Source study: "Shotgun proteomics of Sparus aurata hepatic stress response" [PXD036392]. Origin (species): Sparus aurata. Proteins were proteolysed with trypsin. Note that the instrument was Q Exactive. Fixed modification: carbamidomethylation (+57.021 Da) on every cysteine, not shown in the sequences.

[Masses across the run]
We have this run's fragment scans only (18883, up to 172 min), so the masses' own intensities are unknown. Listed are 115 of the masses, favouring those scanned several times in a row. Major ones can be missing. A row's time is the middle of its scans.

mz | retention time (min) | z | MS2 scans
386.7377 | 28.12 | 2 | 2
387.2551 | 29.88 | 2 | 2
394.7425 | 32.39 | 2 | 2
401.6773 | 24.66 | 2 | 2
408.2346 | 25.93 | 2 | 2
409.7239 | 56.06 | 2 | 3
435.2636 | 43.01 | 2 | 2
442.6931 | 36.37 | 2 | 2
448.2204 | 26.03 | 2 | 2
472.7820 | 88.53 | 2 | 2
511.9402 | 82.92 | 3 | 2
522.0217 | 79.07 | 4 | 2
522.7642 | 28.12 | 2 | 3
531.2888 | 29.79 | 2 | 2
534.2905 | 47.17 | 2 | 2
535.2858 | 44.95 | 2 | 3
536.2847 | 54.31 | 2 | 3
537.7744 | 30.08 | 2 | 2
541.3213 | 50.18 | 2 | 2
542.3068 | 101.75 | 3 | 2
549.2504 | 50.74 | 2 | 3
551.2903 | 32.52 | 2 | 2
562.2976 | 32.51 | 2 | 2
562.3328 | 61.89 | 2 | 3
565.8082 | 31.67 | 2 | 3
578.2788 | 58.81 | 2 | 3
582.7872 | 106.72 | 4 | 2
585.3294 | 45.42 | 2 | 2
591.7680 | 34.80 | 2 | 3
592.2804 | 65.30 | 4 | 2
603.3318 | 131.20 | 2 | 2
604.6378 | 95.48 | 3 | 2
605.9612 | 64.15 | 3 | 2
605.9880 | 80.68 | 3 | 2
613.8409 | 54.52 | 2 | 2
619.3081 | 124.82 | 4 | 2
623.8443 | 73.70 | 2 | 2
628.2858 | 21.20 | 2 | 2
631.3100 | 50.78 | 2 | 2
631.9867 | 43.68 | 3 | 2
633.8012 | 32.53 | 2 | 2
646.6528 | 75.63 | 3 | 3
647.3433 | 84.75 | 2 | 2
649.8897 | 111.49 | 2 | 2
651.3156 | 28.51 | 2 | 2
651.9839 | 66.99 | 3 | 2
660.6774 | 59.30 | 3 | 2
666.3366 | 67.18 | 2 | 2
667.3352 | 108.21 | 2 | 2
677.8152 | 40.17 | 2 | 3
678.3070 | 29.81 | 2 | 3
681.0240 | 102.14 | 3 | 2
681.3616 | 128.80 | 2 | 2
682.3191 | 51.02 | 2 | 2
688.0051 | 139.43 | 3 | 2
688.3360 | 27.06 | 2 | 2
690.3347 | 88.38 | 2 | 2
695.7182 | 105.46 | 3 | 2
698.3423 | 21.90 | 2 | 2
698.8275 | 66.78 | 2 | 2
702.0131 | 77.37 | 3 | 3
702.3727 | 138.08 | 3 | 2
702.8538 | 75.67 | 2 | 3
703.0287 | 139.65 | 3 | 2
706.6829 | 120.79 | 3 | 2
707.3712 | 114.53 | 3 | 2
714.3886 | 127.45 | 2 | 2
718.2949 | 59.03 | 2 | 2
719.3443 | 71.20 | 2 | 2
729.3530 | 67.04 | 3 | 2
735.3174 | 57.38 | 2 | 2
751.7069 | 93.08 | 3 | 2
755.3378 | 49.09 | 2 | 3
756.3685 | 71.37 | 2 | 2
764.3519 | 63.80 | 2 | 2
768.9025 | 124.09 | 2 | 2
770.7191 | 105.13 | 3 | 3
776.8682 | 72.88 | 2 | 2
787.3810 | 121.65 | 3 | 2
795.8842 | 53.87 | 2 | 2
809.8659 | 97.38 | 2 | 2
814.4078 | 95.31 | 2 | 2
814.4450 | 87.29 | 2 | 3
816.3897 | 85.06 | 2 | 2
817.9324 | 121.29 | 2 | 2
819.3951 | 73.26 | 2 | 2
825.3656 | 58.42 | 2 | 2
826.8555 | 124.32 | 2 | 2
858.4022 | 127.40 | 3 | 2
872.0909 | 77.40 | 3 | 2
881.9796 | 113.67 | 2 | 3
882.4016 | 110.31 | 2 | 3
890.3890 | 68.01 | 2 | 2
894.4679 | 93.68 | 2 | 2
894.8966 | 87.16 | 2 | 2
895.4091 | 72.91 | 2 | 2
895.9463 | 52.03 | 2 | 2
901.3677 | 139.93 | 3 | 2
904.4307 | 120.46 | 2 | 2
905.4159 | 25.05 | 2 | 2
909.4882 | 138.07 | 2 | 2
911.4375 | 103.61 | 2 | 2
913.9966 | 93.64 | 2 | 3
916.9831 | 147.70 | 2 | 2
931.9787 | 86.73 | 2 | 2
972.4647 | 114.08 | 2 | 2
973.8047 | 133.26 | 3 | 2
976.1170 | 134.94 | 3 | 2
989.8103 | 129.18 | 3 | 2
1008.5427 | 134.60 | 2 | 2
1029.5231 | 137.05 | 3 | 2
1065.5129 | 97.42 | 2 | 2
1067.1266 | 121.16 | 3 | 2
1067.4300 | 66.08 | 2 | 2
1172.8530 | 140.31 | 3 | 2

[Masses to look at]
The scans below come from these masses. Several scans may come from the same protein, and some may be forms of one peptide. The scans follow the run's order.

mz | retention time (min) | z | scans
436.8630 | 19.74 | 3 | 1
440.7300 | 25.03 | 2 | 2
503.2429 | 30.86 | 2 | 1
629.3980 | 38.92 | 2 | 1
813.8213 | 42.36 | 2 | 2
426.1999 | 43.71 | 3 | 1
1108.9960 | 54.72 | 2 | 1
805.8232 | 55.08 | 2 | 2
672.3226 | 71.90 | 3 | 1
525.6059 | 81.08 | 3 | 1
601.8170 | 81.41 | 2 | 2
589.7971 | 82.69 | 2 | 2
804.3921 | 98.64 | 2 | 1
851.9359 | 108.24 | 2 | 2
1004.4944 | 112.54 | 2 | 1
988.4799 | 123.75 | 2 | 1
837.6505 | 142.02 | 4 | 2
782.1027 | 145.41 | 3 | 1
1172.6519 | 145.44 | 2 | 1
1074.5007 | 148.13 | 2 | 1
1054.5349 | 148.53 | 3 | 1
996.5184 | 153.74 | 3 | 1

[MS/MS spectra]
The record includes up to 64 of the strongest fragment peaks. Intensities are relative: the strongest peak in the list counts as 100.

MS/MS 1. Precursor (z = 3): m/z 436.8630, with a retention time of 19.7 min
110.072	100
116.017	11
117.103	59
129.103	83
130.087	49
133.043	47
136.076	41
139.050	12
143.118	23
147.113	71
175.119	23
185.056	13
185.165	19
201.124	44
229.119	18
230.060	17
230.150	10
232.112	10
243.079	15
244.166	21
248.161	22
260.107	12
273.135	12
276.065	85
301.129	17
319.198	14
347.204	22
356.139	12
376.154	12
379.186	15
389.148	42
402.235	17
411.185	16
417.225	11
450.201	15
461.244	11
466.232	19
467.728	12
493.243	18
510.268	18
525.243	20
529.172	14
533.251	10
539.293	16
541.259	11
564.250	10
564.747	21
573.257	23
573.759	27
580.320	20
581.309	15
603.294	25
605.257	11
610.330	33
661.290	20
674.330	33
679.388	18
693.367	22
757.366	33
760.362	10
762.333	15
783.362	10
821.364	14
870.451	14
Peptide matches: {"VCDLM[Oxidation]AHM[Oxidation]ATK": "firm"}
Protein: Glyceraldehyde-3-phosphate dehydrogenase (GAPDH, A0A671WIK2)
Fragment ions:
110.072	100 [H immonium]
116.017	11 [unassigned]
117.103	59 [unassigned]
129.103	83 [y1-H2O]
130.087	49 [y1-NH3]
133.043	47 [C(cam) immonium]
136.076	41 [unassigned]
139.050	12 [unassigned]
143.118	23 [unassigned]
147.113	71 [y1]
175.119	23 [unassigned]
185.056	13 [unassigned]
185.165	19 [unassigned]
201.124	44 [unassigned]
229.119	18 [unassigned]
230.060	17 [unassigned]
230.150	10 [y2-H2O]
232.112	10 [a2]
243.079	15 [unassigned]
244.166	21 [unassigned]
248.161	22 [y2]
260.107	12 [b2]
273.135	12 [unassigned]
276.065	85 [unassigned]
301.129	17 [unassigned]
319.198	14 [y3]
347.204	22 [unassigned]
356.139	12 [int M[Oxidation]AH]
376.154	12 [int DLM[Oxidation]]
379.186	15 [y7-CH4SO²⁺]
389.148	42 [int CDL]
402.235	17 [y4-CH4SO]
411.185	16 [y7²⁺]
417.225	11 [unassigned]
450.201	15 [unassigned]
461.244	11 [unassigned]
466.232	19 [y4]
467.728	12 [y8²⁺]
493.243	18 [y9-CH4SO²⁺]
510.268	18 [unassigned]
525.243	20 [y9²⁺]
529.172	14 [unassigned]
533.251	10 [unassigned]
539.293	16 [y5-CH4SO]
541.259	11 [unassigned]
564.250	10 [unassigned]
564.747	21 [unassigned]
573.257	23 [y10-CH4SO²⁺]
573.759	27 [y10-CH4SO²⁺ 13C]
580.320	20 [unassigned]
581.309	15 [unassigned]
603.294	25 [y5]
605.257	11 [y10²⁺]
610.330	33 [y6-CH4SO]
661.290	20 [unassigned]
674.330	33 [y6]
679.388	18 [unassigned]
693.367	22 [unassigned]
757.366	33 [y7-CH4SO]
760.362	10 [unassigned]
762.333	15 [unassigned]
783.362	10 [unassigned]
821.364	14 [y7]
870.451	14 [y8-CH4SO]

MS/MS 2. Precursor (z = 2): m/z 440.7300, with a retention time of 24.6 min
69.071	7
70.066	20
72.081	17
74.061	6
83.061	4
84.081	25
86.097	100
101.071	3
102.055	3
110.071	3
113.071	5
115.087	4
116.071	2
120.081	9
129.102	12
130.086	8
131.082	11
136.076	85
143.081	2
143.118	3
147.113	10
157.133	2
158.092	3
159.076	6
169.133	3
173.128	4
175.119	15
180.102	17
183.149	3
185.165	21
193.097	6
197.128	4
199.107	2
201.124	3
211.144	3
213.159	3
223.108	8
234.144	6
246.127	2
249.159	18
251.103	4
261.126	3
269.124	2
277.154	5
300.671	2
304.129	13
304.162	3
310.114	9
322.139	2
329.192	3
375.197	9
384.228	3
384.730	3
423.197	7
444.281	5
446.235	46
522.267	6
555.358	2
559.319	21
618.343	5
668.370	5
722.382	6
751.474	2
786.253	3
Peptide matches: {"ASYIAAER": "firm"}
Protein: Triokinase/FMN cyclase (TKFC, A0A671VJH6)
Fragment ions:
69.071	7 [unassigned]
70.066	20 [unassigned]
72.081	17 [unassigned]
74.061	6 [unassigned]
83.061	4 [unassigned]
84.081	25 [unassigned]
86.097	100 [L/I immonium]
101.071	3 [unassigned]
102.055	3 [E immonium]
110.071	3 [unassigned]
113.071	5 [unassigned]
115.087	4 [int AA-CO]
116.071	2 [unassigned]
120.081	9 [unassigned]
129.102	12 [unassigned]
130.086	8 [unassigned]
131.082	11 [a2]
136.076	85 [Y immonium]
143.081	2 [int AA]
143.118	3 [unassigned]
147.113	10 [unassigned]
157.133	2 [unassigned]
158.092	3 [y1-NH3]
159.076	6 [b2]
169.133	3 [unassigned]
173.128	4 [unassigned]
175.119	15 [y1]
180.102	17 [unassigned]
183.149	3 [unassigned]
185.165	21 [unassigned]
193.097	6 [unassigned]
197.128	4 [unassigned]
199.107	2 [unassigned]
201.124	3 [unassigned]
211.144	3 [unassigned]
213.159	3 [unassigned]
223.108	8 [int SY-CO]
234.144	6 [unassigned]
246.127	2 [unassigned]
249.159	18 [int YI-CO]
251.103	4 [int SY]
261.126	3 [unassigned]
269.124	2 [unassigned]
277.154	5 [int YI]
300.671	2 [unassigned]
304.129	13 [b3-H2O]
304.162	3 [y2]
310.114	9 [unassigned]
322.139	2 [b3]
329.192	3 [unassigned]
375.197	9 [y3]
384.228	3 [unassigned]
384.730	3 [unassigned]
423.197	7 [unassigned]
444.281	5 [unassigned]
446.235	46 [y4]
522.267	6 [unassigned]
555.358	2 [unassigned]
559.319	21 [y5]
618.343	5 [unassigned]
668.370	5 [unassigned]
722.382	6 [y6]
751.474	2 [unassigned]
786.253	3 [unassigned]

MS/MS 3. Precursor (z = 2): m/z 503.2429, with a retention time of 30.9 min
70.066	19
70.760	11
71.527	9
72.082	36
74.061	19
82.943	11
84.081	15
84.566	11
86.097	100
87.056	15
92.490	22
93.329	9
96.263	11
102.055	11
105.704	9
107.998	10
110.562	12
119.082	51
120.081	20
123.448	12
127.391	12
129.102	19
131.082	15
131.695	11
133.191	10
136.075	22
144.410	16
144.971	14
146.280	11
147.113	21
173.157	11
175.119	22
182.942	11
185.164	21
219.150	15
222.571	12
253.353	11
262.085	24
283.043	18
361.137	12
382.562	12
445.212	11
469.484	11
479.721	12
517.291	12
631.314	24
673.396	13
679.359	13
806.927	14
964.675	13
Peptide matches: {"TCLDNLNR": "good"}
Protein: IQ motif containing GTPase activating protein 2 (IQGAP2, A0A671TM12)
Fragment ions:
70.066	19 [unassigned]
70.760	11 [unassigned]
71.527	9 [unassigned]
72.082	36 [unassigned]
74.061	19 [a1]
82.943	11 [unassigned]
84.081	15 [unassigned]
84.566	11 [unassigned]
86.097	100 [L/I immonium]
87.056	15 [N immonium]
92.490	22 [unassigned]
93.329	9 [unassigned]
96.263	11 [unassigned]
102.055	11 [unassigned]
105.704	9 [unassigned]
107.998	10 [unassigned]
110.562	12 [unassigned]
119.082	51 [unassigned]
120.081	20 [unassigned]
123.448	12 [unassigned]
127.391	12 [unassigned]
129.102	19 [unassigned]
131.082	15 [unassigned]
131.695	11 [unassigned]
133.191	10 [unassigned]
136.075	22 [unassigned]
144.410	16 [unassigned]
144.971	14 [unassigned]
146.280	11 [unassigned]
147.113	21 [unassigned]
173.157	11 [unassigned]
175.119	22 [y1]
182.942	11 [unassigned]
185.164	21 [unassigned]
219.150	15 [unassigned]
222.571	12 [unassigned]
253.353	11 [unassigned]
262.085	24 [b2]
283.043	18 [unassigned]
361.137	12 [unassigned]
382.562	12 [unassigned]
445.212	11 [unassigned]
469.484	11 [unassigned]
479.721	12 [unassigned]
517.291	12 [unassigned]
631.314	24 [y5]
673.396	13 [unassigned]
679.359	13 [unassigned]
806.927	14 [unassigned]
964.675	13 [unassigned]

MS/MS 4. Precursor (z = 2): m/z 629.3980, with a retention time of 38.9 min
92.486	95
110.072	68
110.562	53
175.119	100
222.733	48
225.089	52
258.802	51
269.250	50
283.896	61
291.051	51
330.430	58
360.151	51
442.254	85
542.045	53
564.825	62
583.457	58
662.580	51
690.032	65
Peptide matches: not identified

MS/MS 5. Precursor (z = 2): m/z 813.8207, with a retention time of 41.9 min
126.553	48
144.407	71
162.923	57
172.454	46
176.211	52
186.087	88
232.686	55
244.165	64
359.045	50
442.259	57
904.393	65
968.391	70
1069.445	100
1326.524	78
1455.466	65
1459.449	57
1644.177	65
Peptide matches: {"NADPCTSSGCM[Oxidation]WPK": "good"}
Protein: Metalloendopeptidase (LOC115586111, A0A671X9Q6)
Fragment ions:
126.553	48 [unassigned]
144.407	71 [unassigned]
162.923	57 [unassigned]
172.454	46 [unassigned]
176.211	52 [unassigned]
186.087	88 [b2]
232.686	55 [unassigned]
244.165	64 [y2]
359.045	50 [unassigned]
442.259	57 [unassigned]
904.393	65 [y8-CH4SO]
968.391	70 [y8]
1069.445	100 [y9]
1326.524	78 [y11]
1455.466	65 [unassigned]
1459.449	57 [unassigned]
1644.177	65 [unassigned]

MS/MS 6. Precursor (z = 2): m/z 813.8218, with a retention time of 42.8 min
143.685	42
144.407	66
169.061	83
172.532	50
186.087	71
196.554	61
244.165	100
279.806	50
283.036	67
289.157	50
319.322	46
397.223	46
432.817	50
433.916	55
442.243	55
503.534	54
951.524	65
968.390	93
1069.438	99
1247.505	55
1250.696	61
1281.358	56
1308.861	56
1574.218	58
The same precursor as scan 5. Shared peaks include that scan's b2, y2, y8 and y9.
Peptide matches: {"NADPCTSSGCM[Oxidation]WPK": "good"}
Protein: Metalloendopeptidase (LOC115586111, A0A671X9Q6)
Fragment ions:
143.685	42 [unassigned]
144.407	66 [unassigned]
169.061	83 [b2-NH3]
172.532	50 [unassigned]
186.087	71 [b2]
196.554	61 [unassigned]
244.165	100 [y2]
279.806	50 [unassigned]
283.036	67 [unassigned]
289.157	50 [unassigned]
319.322	46 [unassigned]
397.223	46 [unassigned]
432.817	50 [unassigned]
433.916	55 [unassigned]
442.243	55 [unassigned]
503.534	54 [unassigned]
951.524	65 [unassigned]
968.390	93 [y8]
1069.438	99 [y9]
1247.505	55 [unassigned]
1250.696	61 [unassigned]
1281.358	56 [unassigned]
1308.861	56 [unassigned]
1574.218	58 [unassigned]

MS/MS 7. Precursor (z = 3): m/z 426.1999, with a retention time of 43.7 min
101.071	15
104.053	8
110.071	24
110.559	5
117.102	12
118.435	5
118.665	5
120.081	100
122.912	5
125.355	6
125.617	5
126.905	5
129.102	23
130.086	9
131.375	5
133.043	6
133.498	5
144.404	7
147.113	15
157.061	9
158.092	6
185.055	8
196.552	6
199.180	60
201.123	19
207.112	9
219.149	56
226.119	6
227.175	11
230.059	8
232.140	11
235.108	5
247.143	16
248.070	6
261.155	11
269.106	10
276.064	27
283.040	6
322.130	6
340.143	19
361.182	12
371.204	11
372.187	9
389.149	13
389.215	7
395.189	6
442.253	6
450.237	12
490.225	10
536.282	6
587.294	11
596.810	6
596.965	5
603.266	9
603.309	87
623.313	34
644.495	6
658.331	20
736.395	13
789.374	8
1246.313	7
Against scan 1, the neutral mass is about 31.99 Da lighter. Shared peaks include that scan's y1. Moved by the same mass, divided by the ion's charge: that scan's y7 to 789.374, y7²⁺ to 395.189.
Peptide matches: {"VCDLMAHMATK": "good"}
Protein: Glyceraldehyde-3-phosphate dehydrogenase (GAPDH, A0A671WIK2)
Fragment ions:
101.071	15 [unassigned]
104.053	8 [M immonium]
110.071	24 [H immonium]
110.559	5 [unassigned]
117.102	12 [unassigned]
118.435	5 [unassigned]
118.665	5 [unassigned]
120.081	100 [unassigned]
122.912	5 [unassigned]
125.355	6 [unassigned]
125.617	5 [unassigned]
126.905	5 [unassigned]
129.102	23 [y1-H2O]
130.086	9 [y1-NH3]
131.375	5 [unassigned]
133.043	6 [C(cam) immonium]
133.498	5 [unassigned]
144.404	7 [unassigned]
147.113	15 [y1]
157.061	9 [unassigned]
158.092	6 [unassigned]
185.055	8 [unassigned]
196.552	6 [unassigned]
199.180	60 [unassigned]
201.123	19 [unassigned]
207.112	9 [unassigned]
219.149	56 [unassigned]
226.119	6 [unassigned]
227.175	11 [unassigned]
230.059	8 [unassigned]
232.140	11 [unassigned]
235.108	5 [unassigned]
247.143	16 [unassigned]
248.070	6 [unassigned]
261.155	11 [unassigned]
269.106	10 [unassigned]
276.064	27 [unassigned]
283.040	6 [unassigned]
322.130	6 [unassigned]
340.143	19 [unassigned]
361.182	12 [unassigned]
371.204	11 [unassigned]
372.187	9 [unassigned]
389.149	13 [unassigned]
389.215	7 [unassigned]
395.189	6 [y7²⁺]
442.253	6 [unassigned]
450.237	12 [y4]
490.225	10 [unassigned]
536.282	6 [unassigned]
587.294	11 [y5]
596.810	6 [unassigned]
596.965	5 [unassigned]
603.266	9 [unassigned]
603.309	87 [unassigned]
623.313	34 [unassigned]
644.495	6 [unassigned]
658.331	20 [y6]
736.395	13 [unassigned]
789.374	8 [y7]
1246.313	7 [unassigned]

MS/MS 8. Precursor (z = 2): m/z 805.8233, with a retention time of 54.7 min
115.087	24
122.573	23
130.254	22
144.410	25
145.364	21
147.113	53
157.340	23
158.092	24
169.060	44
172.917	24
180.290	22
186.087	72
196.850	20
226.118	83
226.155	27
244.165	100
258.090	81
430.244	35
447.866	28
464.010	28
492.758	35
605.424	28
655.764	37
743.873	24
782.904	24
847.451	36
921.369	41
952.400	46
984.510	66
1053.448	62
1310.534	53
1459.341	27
Relative to scan 5, the neutral mass is about 15.99 Da lighter. Recurring here: scan 5's b2 and y2. Moved by the same mass: that scan's y8 to 952.400, y9 to 1053.448, y11 to 1310.534.
Peptide matches: {"NADPCTSSGCMWPK": "firm"}
Protein: Metalloendopeptidase (LOC115586111, A0A671X9Q6)
Fragment ions:
115.087	24 [unassigned]
122.573	23 [unassigned]
130.254	22 [unassigned]
144.410	25 [unassigned]
145.364	21 [unassigned]
147.113	53 [y1]
157.340	23 [unassigned]
158.092	24 [a2]
169.060	44 [b2-NH3]
172.917	24 [unassigned]
180.290	22 [unassigned]
186.087	72 [b2]
196.850	20 [unassigned]
226.118	83 [unassigned]
226.155	27 [y2-H2O]
244.165	100 [y2]
258.090	81 [int PC]
430.244	35 [y3]
447.866	28 [unassigned]
464.010	28 [unassigned]
492.758	35 [unassigned]
605.424	28 [unassigned]
655.764	37 [y11²⁺]
743.873	24 [unassigned]
782.904	24 [unassigned]
847.451	36 [unassigned]
921.369	41 [unassigned]
952.400	46 [y8]
984.510	66 [unassigned]
1053.448	62 [y9]
1310.534	53 [y11]
1459.341	27 [unassigned]

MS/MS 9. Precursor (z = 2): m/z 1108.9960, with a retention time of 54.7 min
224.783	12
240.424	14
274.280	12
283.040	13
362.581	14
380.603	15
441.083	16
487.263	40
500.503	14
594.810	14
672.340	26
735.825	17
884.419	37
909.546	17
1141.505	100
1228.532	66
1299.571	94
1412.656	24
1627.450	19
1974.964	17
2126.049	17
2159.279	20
Peptide matches: {"VLNCCGTIASPCPDANPNTR": "good"}
Protein: Tetraspanin (LOC115585388, A0A671U505)
Fragment ions:
224.783	12 [unassigned]
240.424	14 [unassigned]
274.280	12 [unassigned]
283.040	13 [unassigned]
362.581	14 [unassigned]
380.603	15 [unassigned]
441.083	16 [unassigned]
487.263	40 [y4]
500.503	14 [unassigned]
594.810	14 [unassigned]
672.340	26 [y6]
735.825	17 [unassigned]
884.419	37 [y8]
909.546	17 [unassigned]
1141.505	100 [y10]
1228.532	66 [y11]
1299.571	94 [y12]
1412.656	24 [y13]
1627.450	19 [unassigned]
1974.964	17 [unassigned]
2126.049	17 [unassigned]
2159.279	20 [unassigned]

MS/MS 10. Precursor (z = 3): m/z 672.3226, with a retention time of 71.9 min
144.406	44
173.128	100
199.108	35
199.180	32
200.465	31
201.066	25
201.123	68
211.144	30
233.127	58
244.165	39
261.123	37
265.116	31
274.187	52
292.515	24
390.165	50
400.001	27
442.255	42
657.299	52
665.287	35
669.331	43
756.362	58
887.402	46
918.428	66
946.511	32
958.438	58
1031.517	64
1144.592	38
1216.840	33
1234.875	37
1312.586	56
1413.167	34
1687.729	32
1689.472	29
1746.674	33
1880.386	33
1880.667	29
Peptide matches: {"LPYEVTPEQAMSHEEVR": "good"}
Protein: IQ motif containing GTPase activating protein 2 (IQGAP2, A0A671TM12)
Fragment ions:
144.406	44 [unassigned]
173.128	100 [unassigned]
199.108	35 [unassigned]
199.180	32 [unassigned]
200.465	31 [unassigned]
201.066	25 [unassigned]
201.123	68 [unassigned]
211.144	30 [b2]
233.127	58 [unassigned]
244.165	39 [unassigned]
261.123	37 [unassigned]
265.116	31 [unassigned]
274.187	52 [y2]
292.515	24 [unassigned]
390.165	50 [int PYE]
400.001	27 [unassigned]
442.255	42 [unassigned]
657.299	52 [unassigned]
665.287	35 [unassigned]
669.331	43 [y5]
756.362	58 [y6]
887.402	46 [y7]
918.428	66 [unassigned]
946.511	32 [unassigned]
958.438	58 [y8]
1031.517	64 [unassigned]
1144.592	38 [unassigned]
1216.840	33 [unassigned]
1234.875	37 [unassigned]
1312.586	56 [y11]
1413.167	34 [unassigned]
1687.729	32 [unassigned]
1689.472	29 [unassigned]
1746.674	33 [unassigned]
1880.386	33 [unassigned]
1880.667	29 [unassigned]

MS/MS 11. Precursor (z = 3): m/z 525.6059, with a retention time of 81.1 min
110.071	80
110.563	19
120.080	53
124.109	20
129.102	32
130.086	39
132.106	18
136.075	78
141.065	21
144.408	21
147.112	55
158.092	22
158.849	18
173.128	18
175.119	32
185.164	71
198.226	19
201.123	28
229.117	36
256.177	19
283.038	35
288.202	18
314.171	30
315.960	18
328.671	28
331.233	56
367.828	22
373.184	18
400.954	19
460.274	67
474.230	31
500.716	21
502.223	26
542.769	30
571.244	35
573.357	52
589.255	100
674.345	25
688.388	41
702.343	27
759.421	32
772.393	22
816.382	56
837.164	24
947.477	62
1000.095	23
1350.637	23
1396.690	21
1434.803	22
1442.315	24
Peptide matches: {"DTRESLNADLEALK": "firm"}
Protein: a variant or close relative of Apolipoprotein A-I (apoa1, O42175)
Fragment ions:
110.071	80 [unassigned]
110.563	19 [unassigned]
120.080	53 [unassigned]
124.109	20 [unassigned]
129.102	32 [y1-H2O]
130.086	39 [y1-NH3]
132.106	18 [unassigned]
136.075	78 [unassigned]
141.065	21 [unassigned]
144.408	21 [unassigned]
147.112	55 [y1]
158.092	22 [unassigned]
158.849	18 [unassigned]
173.128	18 [unassigned]
175.119	32 [unassigned]
185.164	71 [unassigned]
198.226	19 [unassigned]
201.123	28 [unassigned]
229.117	36 [unassigned]
256.177	19 [unassigned]
283.038	35 [unassigned]
288.202	18 [unassigned]
314.171	30 [int LEA]
315.960	18 [unassigned]
328.671	28 [unassigned]
331.233	56 [y3]
367.828	22 [unassigned]
373.184	18 [b3]
400.954	19 [unassigned]
460.274	67 [y4]
474.230	31 [a4]
500.716	21 [unassigned]
502.223	26 [b4]
542.769	30 [unassigned]
571.244	35 [b5-H2O]
573.357	52 [y5]
589.255	100 [b5]
674.345	25 [a6]
688.388	41 [y6]
702.343	27 [b6]
759.421	32 [y7]
772.393	22 [unassigned]
816.382	56 [b7]
837.164	24 [unassigned]
947.477	62 [unassigned]
1000.095	23 [unassigned]
1350.637	23 [unassigned]
1396.690	21 [unassigned]
1434.803	22 [unassigned]
1442.315	24 [unassigned]

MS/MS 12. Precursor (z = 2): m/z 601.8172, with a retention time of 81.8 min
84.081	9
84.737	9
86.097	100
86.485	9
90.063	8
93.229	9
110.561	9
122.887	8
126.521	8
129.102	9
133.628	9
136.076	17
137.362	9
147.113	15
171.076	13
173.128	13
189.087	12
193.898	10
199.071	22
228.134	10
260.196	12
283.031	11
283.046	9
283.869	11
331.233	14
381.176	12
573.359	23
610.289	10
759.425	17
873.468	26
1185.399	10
Against scan 11, this peptide measures about 372.18 Da lighter. Shared peaks include scan 11's y1, y3, y5 and y7.
Peptide matches: {"ESLNADLEALK": "firm"}
Protein: a variant or close relative of Apolipoprotein A-I (apoa1, O42175)
Fragment ions:
84.081	9 [K-NH3 immonium]
84.737	9 [unassigned]
86.097	100 [L/I immonium]
86.485	9 [unassigned]
90.063	8 [unassigned]
93.229	9 [unassigned]
110.561	9 [unassigned]
122.887	8 [unassigned]
126.521	8 [unassigned]
129.102	9 [y1-H2O]
133.628	9 [unassigned]
136.076	17 [unassigned]
137.362	9 [unassigned]
147.113	15 [y1]
171.076	13 [unassigned]
173.128	13 [unassigned]
189.087	12 [a2]
193.898	10 [unassigned]
199.071	22 [b2-H2O]
228.134	10 [int LN]
260.196	12 [y2]
283.031	11 [unassigned]
283.046	9 [unassigned]
283.869	11 [unassigned]
331.233	14 [y3]
381.176	12 [unassigned]
573.359	23 [y5]
610.289	10 [unassigned]
759.425	17 [y7]
873.468	26 [y8]
1185.399	10 [unassigned]

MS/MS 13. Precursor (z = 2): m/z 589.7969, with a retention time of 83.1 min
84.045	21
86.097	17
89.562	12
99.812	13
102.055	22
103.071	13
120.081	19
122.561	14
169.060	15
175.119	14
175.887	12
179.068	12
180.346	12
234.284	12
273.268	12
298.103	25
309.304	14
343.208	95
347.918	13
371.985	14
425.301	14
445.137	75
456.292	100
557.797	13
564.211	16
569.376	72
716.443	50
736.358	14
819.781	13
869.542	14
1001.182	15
Peptide matches: {"EGEM[Oxidation]FLLPAR": "firm"}
Protein: 3-hydroxyanthranilate 3,4-dioxygenase (HAAO, A0A671V7P0)
Fragment ions:
84.045	21 [E-H2O immonium]
86.097	17 [L/I immonium]
89.562	12 [unassigned]
99.812	13 [unassigned]
102.055	22 [a1]
103.071	13 [unassigned]
120.081	19 [F immonium]
122.561	14 [unassigned]
169.060	15 [b2-H2O]
175.119	14 [y1]
175.887	12 [unassigned]
179.068	12 [unassigned]
180.346	12 [unassigned]
234.284	12 [unassigned]
273.268	12 [unassigned]
298.103	25 [b3-H2O]
309.304	14 [unassigned]
343.208	95 [y3]
347.918	13 [unassigned]
371.985	14 [unassigned]
425.301	14 [unassigned]
445.137	75 [b4-H2O]
456.292	100 [y4]
557.797	13 [parent-CH4SO²⁺]
564.211	16 [unassigned]
569.376	72 [y5]
716.443	50 [y6]
736.358	14 [unassigned]
819.781	13 [unassigned]
869.542	14 [unassigned]
1001.182	15 [unassigned]

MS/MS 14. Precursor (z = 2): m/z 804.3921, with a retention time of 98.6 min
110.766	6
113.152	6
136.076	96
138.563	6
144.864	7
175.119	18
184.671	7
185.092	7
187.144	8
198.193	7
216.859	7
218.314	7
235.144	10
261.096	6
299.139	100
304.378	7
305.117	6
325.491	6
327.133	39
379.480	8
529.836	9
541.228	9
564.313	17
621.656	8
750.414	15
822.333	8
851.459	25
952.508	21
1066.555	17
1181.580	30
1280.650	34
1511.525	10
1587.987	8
Peptide matches: unassigned
Some peaks fit a peptide that may have been co-isolated: YYVDNTTSVLFER (2+, m/z 803.89): y1 175.119, b2 327.133, b4 541.228, y4 564.313, y6 750.414, y7 851.459, y8 952.508, y9 1066.555, y10 1181.580, y11 1280.650

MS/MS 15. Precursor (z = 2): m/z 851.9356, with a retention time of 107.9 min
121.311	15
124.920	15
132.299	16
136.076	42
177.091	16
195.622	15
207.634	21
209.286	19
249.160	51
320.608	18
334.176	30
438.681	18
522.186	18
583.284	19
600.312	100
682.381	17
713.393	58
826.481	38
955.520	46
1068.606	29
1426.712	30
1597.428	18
Peptide matches: {"IYGADDIELLPEAQR": "firm"}
Protein: C-1-tetrahydrofolate synthase, cytoplasmic (MTHFD1, A0A671XDP2)
Fragment ions:
121.311	15 [unassigned]
124.920	15 [unassigned]
132.299	16 [unassigned]
136.076	42 [Y immonium]
177.091	16 [unassigned]
195.622	15 [unassigned]
207.634	21 [unassigned]
209.286	19 [unassigned]
249.160	51 [a2]
320.608	18 [unassigned]
334.176	30 [b3]
438.681	18 [unassigned]
522.186	18 [unassigned]
583.284	19 [y5-NH3]
600.312	100 [y5]
682.381	17 [unassigned]
713.393	58 [y6]
826.481	38 [y7]
955.520	46 [y8]
1068.606	29 [y9]
1426.712	30 [y13]
1597.428	18 [unassigned]

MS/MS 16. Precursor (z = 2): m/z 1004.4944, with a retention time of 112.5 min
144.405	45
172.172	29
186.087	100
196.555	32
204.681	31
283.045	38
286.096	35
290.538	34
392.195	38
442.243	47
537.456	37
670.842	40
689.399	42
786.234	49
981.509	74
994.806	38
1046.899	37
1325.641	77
Peptide matches: {"ANIQQQTQDYEALLNMK": "good"}
Protein: Keratin 18b (LOC115584132, A0A671XAV3) (or a close relative)
Fragment ions:
144.405	45 [unassigned]
172.172	29 [unassigned]
186.087	100 [b2]
196.555	32 [unassigned]
204.681	31 [unassigned]
283.045	38 [unassigned]
286.096	35 [unassigned]
290.538	34 [unassigned]
392.195	38 [y3]
442.243	47 [unassigned]
537.456	37 [unassigned]
670.842	40 [unassigned]
689.399	42 [y6]
786.234	49 [unassigned]
981.509	74 [y8]
994.806	38 [unassigned]
1046.899	37 [unassigned]
1325.641	77 [y11]

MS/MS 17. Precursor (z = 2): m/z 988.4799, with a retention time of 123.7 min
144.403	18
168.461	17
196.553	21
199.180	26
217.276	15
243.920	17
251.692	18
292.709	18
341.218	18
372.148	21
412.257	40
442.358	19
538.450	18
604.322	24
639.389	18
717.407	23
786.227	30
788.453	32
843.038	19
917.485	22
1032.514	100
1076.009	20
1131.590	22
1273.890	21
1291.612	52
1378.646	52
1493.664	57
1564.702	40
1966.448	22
Peptide matches: {"LINAADSCVDEALCGLVR": "firm"}
Protein: Triokinase/FMN cyclase (TKFC, A0A671VJH6)
Fragment ions:
144.403	18 [unassigned]
168.461	17 [unassigned]
196.553	21 [unassigned]
199.180	26 [a2]
217.276	15 [unassigned]
243.920	17 [unassigned]
251.692	18 [unassigned]
292.709	18 [unassigned]
341.218	18 [b3]
372.148	21 [int NAAD]
412.257	40 [b4]
442.358	19 [unassigned]
538.450	18 [unassigned]
604.322	24 [y5]
639.389	18 [unassigned]
717.407	23 [y6]
786.227	30 [unassigned]
788.453	32 [unassigned]
843.038	19 [unassigned]
917.485	22 [y8]
1032.514	100 [y9]
1076.009	20 [unassigned]
1131.590	22 [y10]
1273.890	21 [unassigned]
1291.612	52 [y11]
1378.646	52 [y12]
1493.664	57 [y13]
1564.702	40 [y14]
1966.448	22 [unassigned]

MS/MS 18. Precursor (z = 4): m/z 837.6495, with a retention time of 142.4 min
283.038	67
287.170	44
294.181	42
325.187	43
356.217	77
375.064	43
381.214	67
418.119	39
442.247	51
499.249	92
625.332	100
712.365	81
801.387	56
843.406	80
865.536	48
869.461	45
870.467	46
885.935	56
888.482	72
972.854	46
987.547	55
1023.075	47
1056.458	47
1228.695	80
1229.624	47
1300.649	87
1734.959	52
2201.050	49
Peptide matches: {"TGKPDPGEVFRDPPFQFNTM[Oxidation]NLMSPFSFK": "good"}
Protein: 3-hydroxyanthranilate 3,4-dioxygenase (HAAO, A0A671V7P0)
Fragment ions:
283.038	67 [unassigned]
287.170	44 [b3]
294.181	42 [y2]
325.187	43 [unassigned]
356.217	77 [unassigned]
375.064	43 [unassigned]
381.214	67 [y3]
418.119	39 [unassigned]
442.247	51 [unassigned]
499.249	92 [b5]
625.332	100 [y5]
712.365	81 [y6]
801.387	56 [unassigned]
843.406	80 [y7]
865.536	48 [unassigned]
869.461	45 [unassigned]
870.467	46 [unassigned]
885.935	56 [unassigned]
888.482	72 [unassigned]
972.854	46 [unassigned]
987.547	55 [unassigned]
1023.075	47 [unassigned]
1056.458	47 [unassigned]
1228.695	80 [unassigned]
1229.624	47 [unassigned]
1300.649	87 [unassigned]
1734.959	52 [unassigned]
2201.050	49 [unassigned]

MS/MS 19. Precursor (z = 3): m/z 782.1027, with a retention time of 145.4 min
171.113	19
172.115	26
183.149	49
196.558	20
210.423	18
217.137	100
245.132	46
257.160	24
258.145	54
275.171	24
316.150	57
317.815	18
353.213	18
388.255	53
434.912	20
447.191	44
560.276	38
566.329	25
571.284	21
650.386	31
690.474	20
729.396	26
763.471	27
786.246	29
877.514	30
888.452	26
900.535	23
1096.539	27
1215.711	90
Peptide matches: {"MISDLIASGIQPLQNLYVIQK": "firm"}
Protein: Maleylacetoacetate isomerase (GSTZ1, A0A671U9Y0)
Fragment ions:
171.113	19 [int GI]
172.115	26 [unassigned]
183.149	49 [unassigned]
196.558	20 [unassigned]
210.423	18 [unassigned]
217.137	100 [a2]
245.132	46 [b2]
257.160	24 [y2-H2O]
258.145	54 [y2-NH3]
275.171	24 [y2]
316.150	57 [int ISD]
317.815	18 [unassigned]
353.213	18 [unassigned]
388.255	53 [y3]
434.912	20 [unassigned]
447.191	44 [b4]
560.276	38 [b5]
566.329	25 [int PLQNL]
571.284	21 [unassigned]
650.386	31 [y5]
690.474	20 [unassigned]
729.396	26 [int PLQNLY]
763.471	27 [y6]
786.246	29 [unassigned]
877.514	30 [y7]
888.452	26 [b9]
900.535	23 [unassigned]
1096.539	27 [unassigned]
1215.711	90 [y10]

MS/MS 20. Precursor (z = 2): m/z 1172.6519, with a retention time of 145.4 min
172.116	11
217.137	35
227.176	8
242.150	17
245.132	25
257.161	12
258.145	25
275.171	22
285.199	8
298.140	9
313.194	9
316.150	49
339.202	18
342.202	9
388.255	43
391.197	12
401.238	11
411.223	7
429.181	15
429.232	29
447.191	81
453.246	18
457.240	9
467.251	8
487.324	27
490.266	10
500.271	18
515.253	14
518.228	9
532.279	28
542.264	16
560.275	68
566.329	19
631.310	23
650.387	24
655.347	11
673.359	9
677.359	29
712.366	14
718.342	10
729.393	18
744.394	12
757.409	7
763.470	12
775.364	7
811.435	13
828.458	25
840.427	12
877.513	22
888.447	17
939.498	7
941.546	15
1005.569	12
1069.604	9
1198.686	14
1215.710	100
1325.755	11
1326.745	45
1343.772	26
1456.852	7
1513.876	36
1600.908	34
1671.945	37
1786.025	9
Same neutral mass as scan 19, in a different charge state and at about the same time. Shared peaks include that scan's b5, b9, y2, y3, y5, y6, y7 and y10.
Peptide matches: {"MISDLIASGIQPLQNLYVIQK": "firm"}
Protein: Maleylacetoacetate isomerase (GSTZ1, A0A671U9Y0)
Fragment ions:
172.116	11 [unassigned]
217.137	35 [a2]
227.176	8 [int LI]
242.150	17 [int IQ]
245.132	25 [b2]
257.161	12 [y2-H2O]
258.145	25 [y2-NH3]
275.171	22 [y2]
285.199	8 [unassigned]
298.140	9 [int ISD-H2O]
313.194	9 [unassigned]
316.150	49 [int ISD]
339.202	18 [int IQP]
342.202	9 [int DLI]
388.255	43 [y3]
391.197	12 [int NLY]
401.238	11 [unassigned]
411.223	7 [unassigned]
429.181	15 [b4-H2O]
429.232	29 [int ISDL]
447.191	81 [b4]
453.246	18 [int PLQN]
457.240	9 [unassigned]
467.251	8 [unassigned]
487.324	27 [y4]
490.266	10 [int NLYV]
500.271	18 [unassigned]
515.253	14 [unassigned]
518.228	9 [unassigned]
532.279	28 [a5]
542.264	16 [b5-H2O]
560.275	68 [b5]
566.329	19 [int PLQNL]
631.310	23 [unassigned]
650.387	24 [y5]
655.347	11 [b6-H2O]
673.359	9 [b6]
677.359	29 [unassigned]
712.366	14 [unassigned]
718.342	10 [unassigned]
729.393	18 [int PLQNLY]
744.394	12 [b7]
757.409	7 [unassigned]
763.470	12 [y6]
775.364	7 [unassigned]
811.435	13 [unassigned]
828.458	25 [unassigned]
840.427	12 [unassigned]
877.513	22 [y7]
888.447	17 [b9]
939.498	7 [unassigned]
941.546	15 [unassigned]
1005.569	12 [y8]
1069.604	9 [unassigned]
1198.686	14 [y10-NH3]
1215.710	100 [y10]
1325.755	11 [unassigned]
1326.745	45 [y11-NH3]
1343.772	26 [y11]
1456.852	7 [y12]
1513.876	36 [y13]
1600.908	34 [y14]
1671.945	37 [y15]
1786.025	9 [unassigned]

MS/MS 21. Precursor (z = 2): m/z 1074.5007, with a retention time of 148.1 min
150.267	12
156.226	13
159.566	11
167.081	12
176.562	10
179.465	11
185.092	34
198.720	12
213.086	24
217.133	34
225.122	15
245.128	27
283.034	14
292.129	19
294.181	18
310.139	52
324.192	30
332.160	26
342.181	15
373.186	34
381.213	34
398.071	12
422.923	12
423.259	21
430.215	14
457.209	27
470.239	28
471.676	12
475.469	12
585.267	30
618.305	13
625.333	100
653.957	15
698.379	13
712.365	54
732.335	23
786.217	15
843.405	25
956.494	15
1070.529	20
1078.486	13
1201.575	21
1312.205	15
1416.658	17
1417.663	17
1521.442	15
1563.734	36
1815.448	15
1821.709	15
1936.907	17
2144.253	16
Compared with scan 18, this peptide measures about 1199.58 Da lighter. Recurring here: scan 18's y2, y3, y5, y6 and y7.
Peptide matches: {"DPPFQFNTMNLMSPFSFK": "firm"}
Protein: 3-hydroxyanthranilate 3,4-dioxygenase (HAAO, A0A671V7P0)
Fragment ions:
150.267	12 [unassigned]
156.226	13 [unassigned]
159.566	11 [unassigned]
167.081	12 [unassigned]
176.562	10 [unassigned]
179.465	11 [unassigned]
185.092	34 [a2]
198.720	12 [unassigned]
213.086	24 [b2]
217.133	34 [int PF-CO]
225.122	15 [unassigned]
245.128	27 [int PF]
283.034	14 [unassigned]
292.129	19 [b3-H2O]
294.181	18 [y2]
310.139	52 [b3]
324.192	30 [unassigned]
332.160	26 [int SPF]
342.181	15 [int PPF]
373.186	34 [int PFQ]
381.213	34 [y3]
398.071	12 [unassigned]
422.923	12 [unassigned]
423.259	21 [unassigned]
430.215	14 [unassigned]
457.209	27 [b4]
470.239	28 [int PPFQ]
471.676	12 [unassigned]
475.469	12 [unassigned]
585.267	30 [b5]
618.305	13 [unassigned]
625.333	100 [y5]
653.957	15 [unassigned]
698.379	13 [unassigned]
712.365	54 [y6]
732.335	23 [b6]
786.217	15 [unassigned]
843.405	25 [y7]
956.494	15 [y8]
1070.529	20 [y9]
1078.486	13 [unassigned]
1201.575	21 [y10]
1312.205	15 [unassigned]
1416.658	17 [y12]
1417.663	17 [y12 13C]
1521.442	15 [unassigned]
1563.734	36 [y13]
1815.448	15 [unassigned]
1821.709	15 [unassigned]
1936.907	17 [unassigned]
2144.253	16 [unassigned]

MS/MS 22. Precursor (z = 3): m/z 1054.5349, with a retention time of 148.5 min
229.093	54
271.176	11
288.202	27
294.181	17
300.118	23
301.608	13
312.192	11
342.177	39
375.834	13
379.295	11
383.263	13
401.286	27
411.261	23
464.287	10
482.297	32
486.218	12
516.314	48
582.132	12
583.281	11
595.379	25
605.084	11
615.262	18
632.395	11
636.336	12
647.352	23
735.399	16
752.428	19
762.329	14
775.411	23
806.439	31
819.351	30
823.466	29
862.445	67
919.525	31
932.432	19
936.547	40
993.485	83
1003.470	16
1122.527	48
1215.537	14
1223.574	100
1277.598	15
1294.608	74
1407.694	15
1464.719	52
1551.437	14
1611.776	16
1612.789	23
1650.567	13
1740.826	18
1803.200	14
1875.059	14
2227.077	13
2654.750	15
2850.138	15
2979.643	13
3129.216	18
Peptide matches: {"NNLPTLVAIPDSSVEFGLATEMSQMDIIR": "firm"}
Protein: Metalloendopeptidase (LOC115586111, A0A671X9Q6)
Fragment ions:
229.093	54 [b2]
271.176	11 [y2-NH3]
288.202	27 [y2]
294.181	17 [int LPT-H2O]
300.118	23 [int PDS]
301.608	13 [unassigned]
312.192	11 [int LPT]
342.177	39 [b3]
375.834	13 [unassigned]
379.295	11 [unassigned]
383.263	13 [unassigned]
401.286	27 [y3]
411.261	23 [int PTLV]
464.287	10 [unassigned]
482.297	32 [int PTLVA]
486.218	12 [int PDSSV]
516.314	48 [y4]
582.132	12 [unassigned]
583.281	11 [unassigned]
595.379	25 [int PTLVAI]
605.084	11 [unassigned]
615.262	18 [int PDSSVE]
632.395	11 [unassigned]
636.336	12 [b6-NH3]
647.352	23 [y5]
735.399	16 [b7-NH3]
752.428	19 [b7]
762.329	14 [unassigned]
775.411	23 [y6]
806.439	31 [b8-NH3]
819.351	30 [unassigned]
823.466	29 [b8]
862.445	67 [y7]
919.525	31 [b9-NH3]
932.432	19 [unassigned]
936.547	40 [b9]
993.485	83 [y8]
1003.470	16 [unassigned]
1122.527	48 [y9]
1215.537	14 [unassigned]
1223.574	100 [y10]
1277.598	15 [unassigned]
1294.608	74 [y11]
1407.694	15 [y12]
1464.719	52 [y13]
1551.437	14 [unassigned]
1611.776	16 [y14]
1612.789	23 [y14 13C]
1650.567	13 [unassigned]
1740.826	18 [y15]
1803.200	14 [unassigned]
1875.059	14 [unassigned]
2227.077	13 [unassigned]
2654.750	15 [unassigned]
2850.138	15 [unassigned]
2979.643	13 [unassigned]
3129.216	18 [unassigned]

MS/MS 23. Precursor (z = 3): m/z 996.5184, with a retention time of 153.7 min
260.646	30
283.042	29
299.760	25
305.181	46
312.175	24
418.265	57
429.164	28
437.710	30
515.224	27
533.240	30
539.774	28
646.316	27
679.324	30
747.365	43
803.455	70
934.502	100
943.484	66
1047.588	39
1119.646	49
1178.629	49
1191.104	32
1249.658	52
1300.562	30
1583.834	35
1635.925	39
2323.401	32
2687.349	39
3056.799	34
Peptide matches: {"EQAGFITPVPGGVGPMTVAMLMANTVLSAK": "good"}
Protein: C-1-tetrahydrofolate synthase, cytoplasmic (MTHFD1, A0A671XDP2)
Fragment ions:
260.646	30 [unassigned]
283.042	29 [unassigned]
299.760	25 [unassigned]
305.181	46 [y3]
312.175	24 [unassigned]
418.265	57 [y4]
429.164	28 [unassigned]
437.710	30 [unassigned]
515.224	27 [b5-H2O]
533.240	30 [b5]
539.774	28 [unassigned]
646.316	27 [b6]
679.324	30 [unassigned]
747.365	43 [b7]
803.455	70 [y8]
934.502	100 [y9]
943.484	66 [b9]
1047.588	39 [y10]
1119.646	49 [unassigned]
1178.629	49 [y11]
1191.104	32 [unassigned]
1249.658	52 [y12]
1300.562	30 [unassigned]
1583.834	35 [unassigned]
1635.925	39 [unassigned]
2323.401	32 [unassigned]
2687.349	39 [unassigned]
3056.799	34 [unassigned]

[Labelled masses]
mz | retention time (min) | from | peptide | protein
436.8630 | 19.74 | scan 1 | VCDLM[Oxidation]AHM[Oxidation]ATK | GAPDH
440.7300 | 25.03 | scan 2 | ASYIAAER | TKFC
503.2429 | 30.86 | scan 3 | TCLDNLNR | IQGAP2
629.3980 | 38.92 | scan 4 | unlabelled | -
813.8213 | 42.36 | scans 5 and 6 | NADPCTSSGCM[Oxidation]WPK | Metalloendopeptidase (A0A671X9Q6)
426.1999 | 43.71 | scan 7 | VCDLMAHMATK | GAPDH
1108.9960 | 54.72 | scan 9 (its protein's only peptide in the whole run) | VLNCCGTIASPCPDANPNTR | Tetraspanin (A0A671U505) (rests on one peptide)
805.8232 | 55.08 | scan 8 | NADPCTSSGCMWPK | Metalloendopeptidase (A0A671X9Q6)
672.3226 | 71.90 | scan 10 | LPYEVTPEQAMSHEEVR | IQGAP2
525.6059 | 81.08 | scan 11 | DTRESLNADLEALK | a variant or close relative of apoa1
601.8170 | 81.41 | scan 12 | ESLNADLEALK | a variant or close relative of apoa1
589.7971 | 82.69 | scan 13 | EGEM[Oxidation]FLLPAR | HAAO
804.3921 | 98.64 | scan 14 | unlabelled | -
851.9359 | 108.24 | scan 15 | IYGADDIELLPEAQR | MTHFD1
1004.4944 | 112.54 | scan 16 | ANIQQQTQDYEALLNMK | Keratin 18b (A0A671XAV3) (or a close relative)
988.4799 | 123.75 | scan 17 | LINAADSCVDEALCGLVR | TKFC
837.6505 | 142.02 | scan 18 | TGKPDPGEVFRDPPFQFNTM[Oxidation]NLMSPFSFK | HAAO
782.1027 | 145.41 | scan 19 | MISDLIASGIQPLQNLYVIQK | GSTZ1
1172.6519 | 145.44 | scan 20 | MISDLIASGIQPLQNLYVIQK | GSTZ1
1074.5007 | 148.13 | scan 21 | DPPFQFNTMNLMSPFSFK | HAAO
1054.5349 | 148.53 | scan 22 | NNLPTLVAIPDSSVEFGLATEMSQMDIIR | Metalloendopeptidase (A0A671X9Q6)
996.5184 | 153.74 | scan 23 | EQAGFITPVPGGVGPMTVAMLMANTVLSAK | MTHFD1

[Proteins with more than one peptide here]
- Scans 2 and 17: 2 peptides of Triokinase/FMN cyclase (TKFC, A0A671VJH6). These scans cover residues 7-24 and 550-557 of its 583 residues.
- Scans 3 and 10: 2 peptides of IQ motif containing GTPase activating protein 2 (IQGAP2, A0A671TM12). These scans cover residues 1114-1130 and 1537-1544 of its 1662 residues.
- Scans 5, 6, 8 and 22: 2 peptides of Metalloendopeptidase (LOC115586111, A0A671X9Q6). These scans cover residues 59-72 and 221-249 of its 256 residues.
- Scans 11 and 12: 2 peptides of Apolipoprotein A-I (apoa1, O42175) or of its close relatives.
- Scans 13, 18 and 21: 3 peptides of 3-hydroxyanthranilate 3,4-dioxygenase (HAAO, A0A671V7P0). These scans cover residues 82-91 and 159-187 of its 287 residues.
- Scans 15 and 23: 2 peptides of C-1-tetrahydrofolate synthase, cytoplasmic (MTHFD1, A0A671XDP2). These scans cover residues 262-291 and 832-846 of its 934 residues.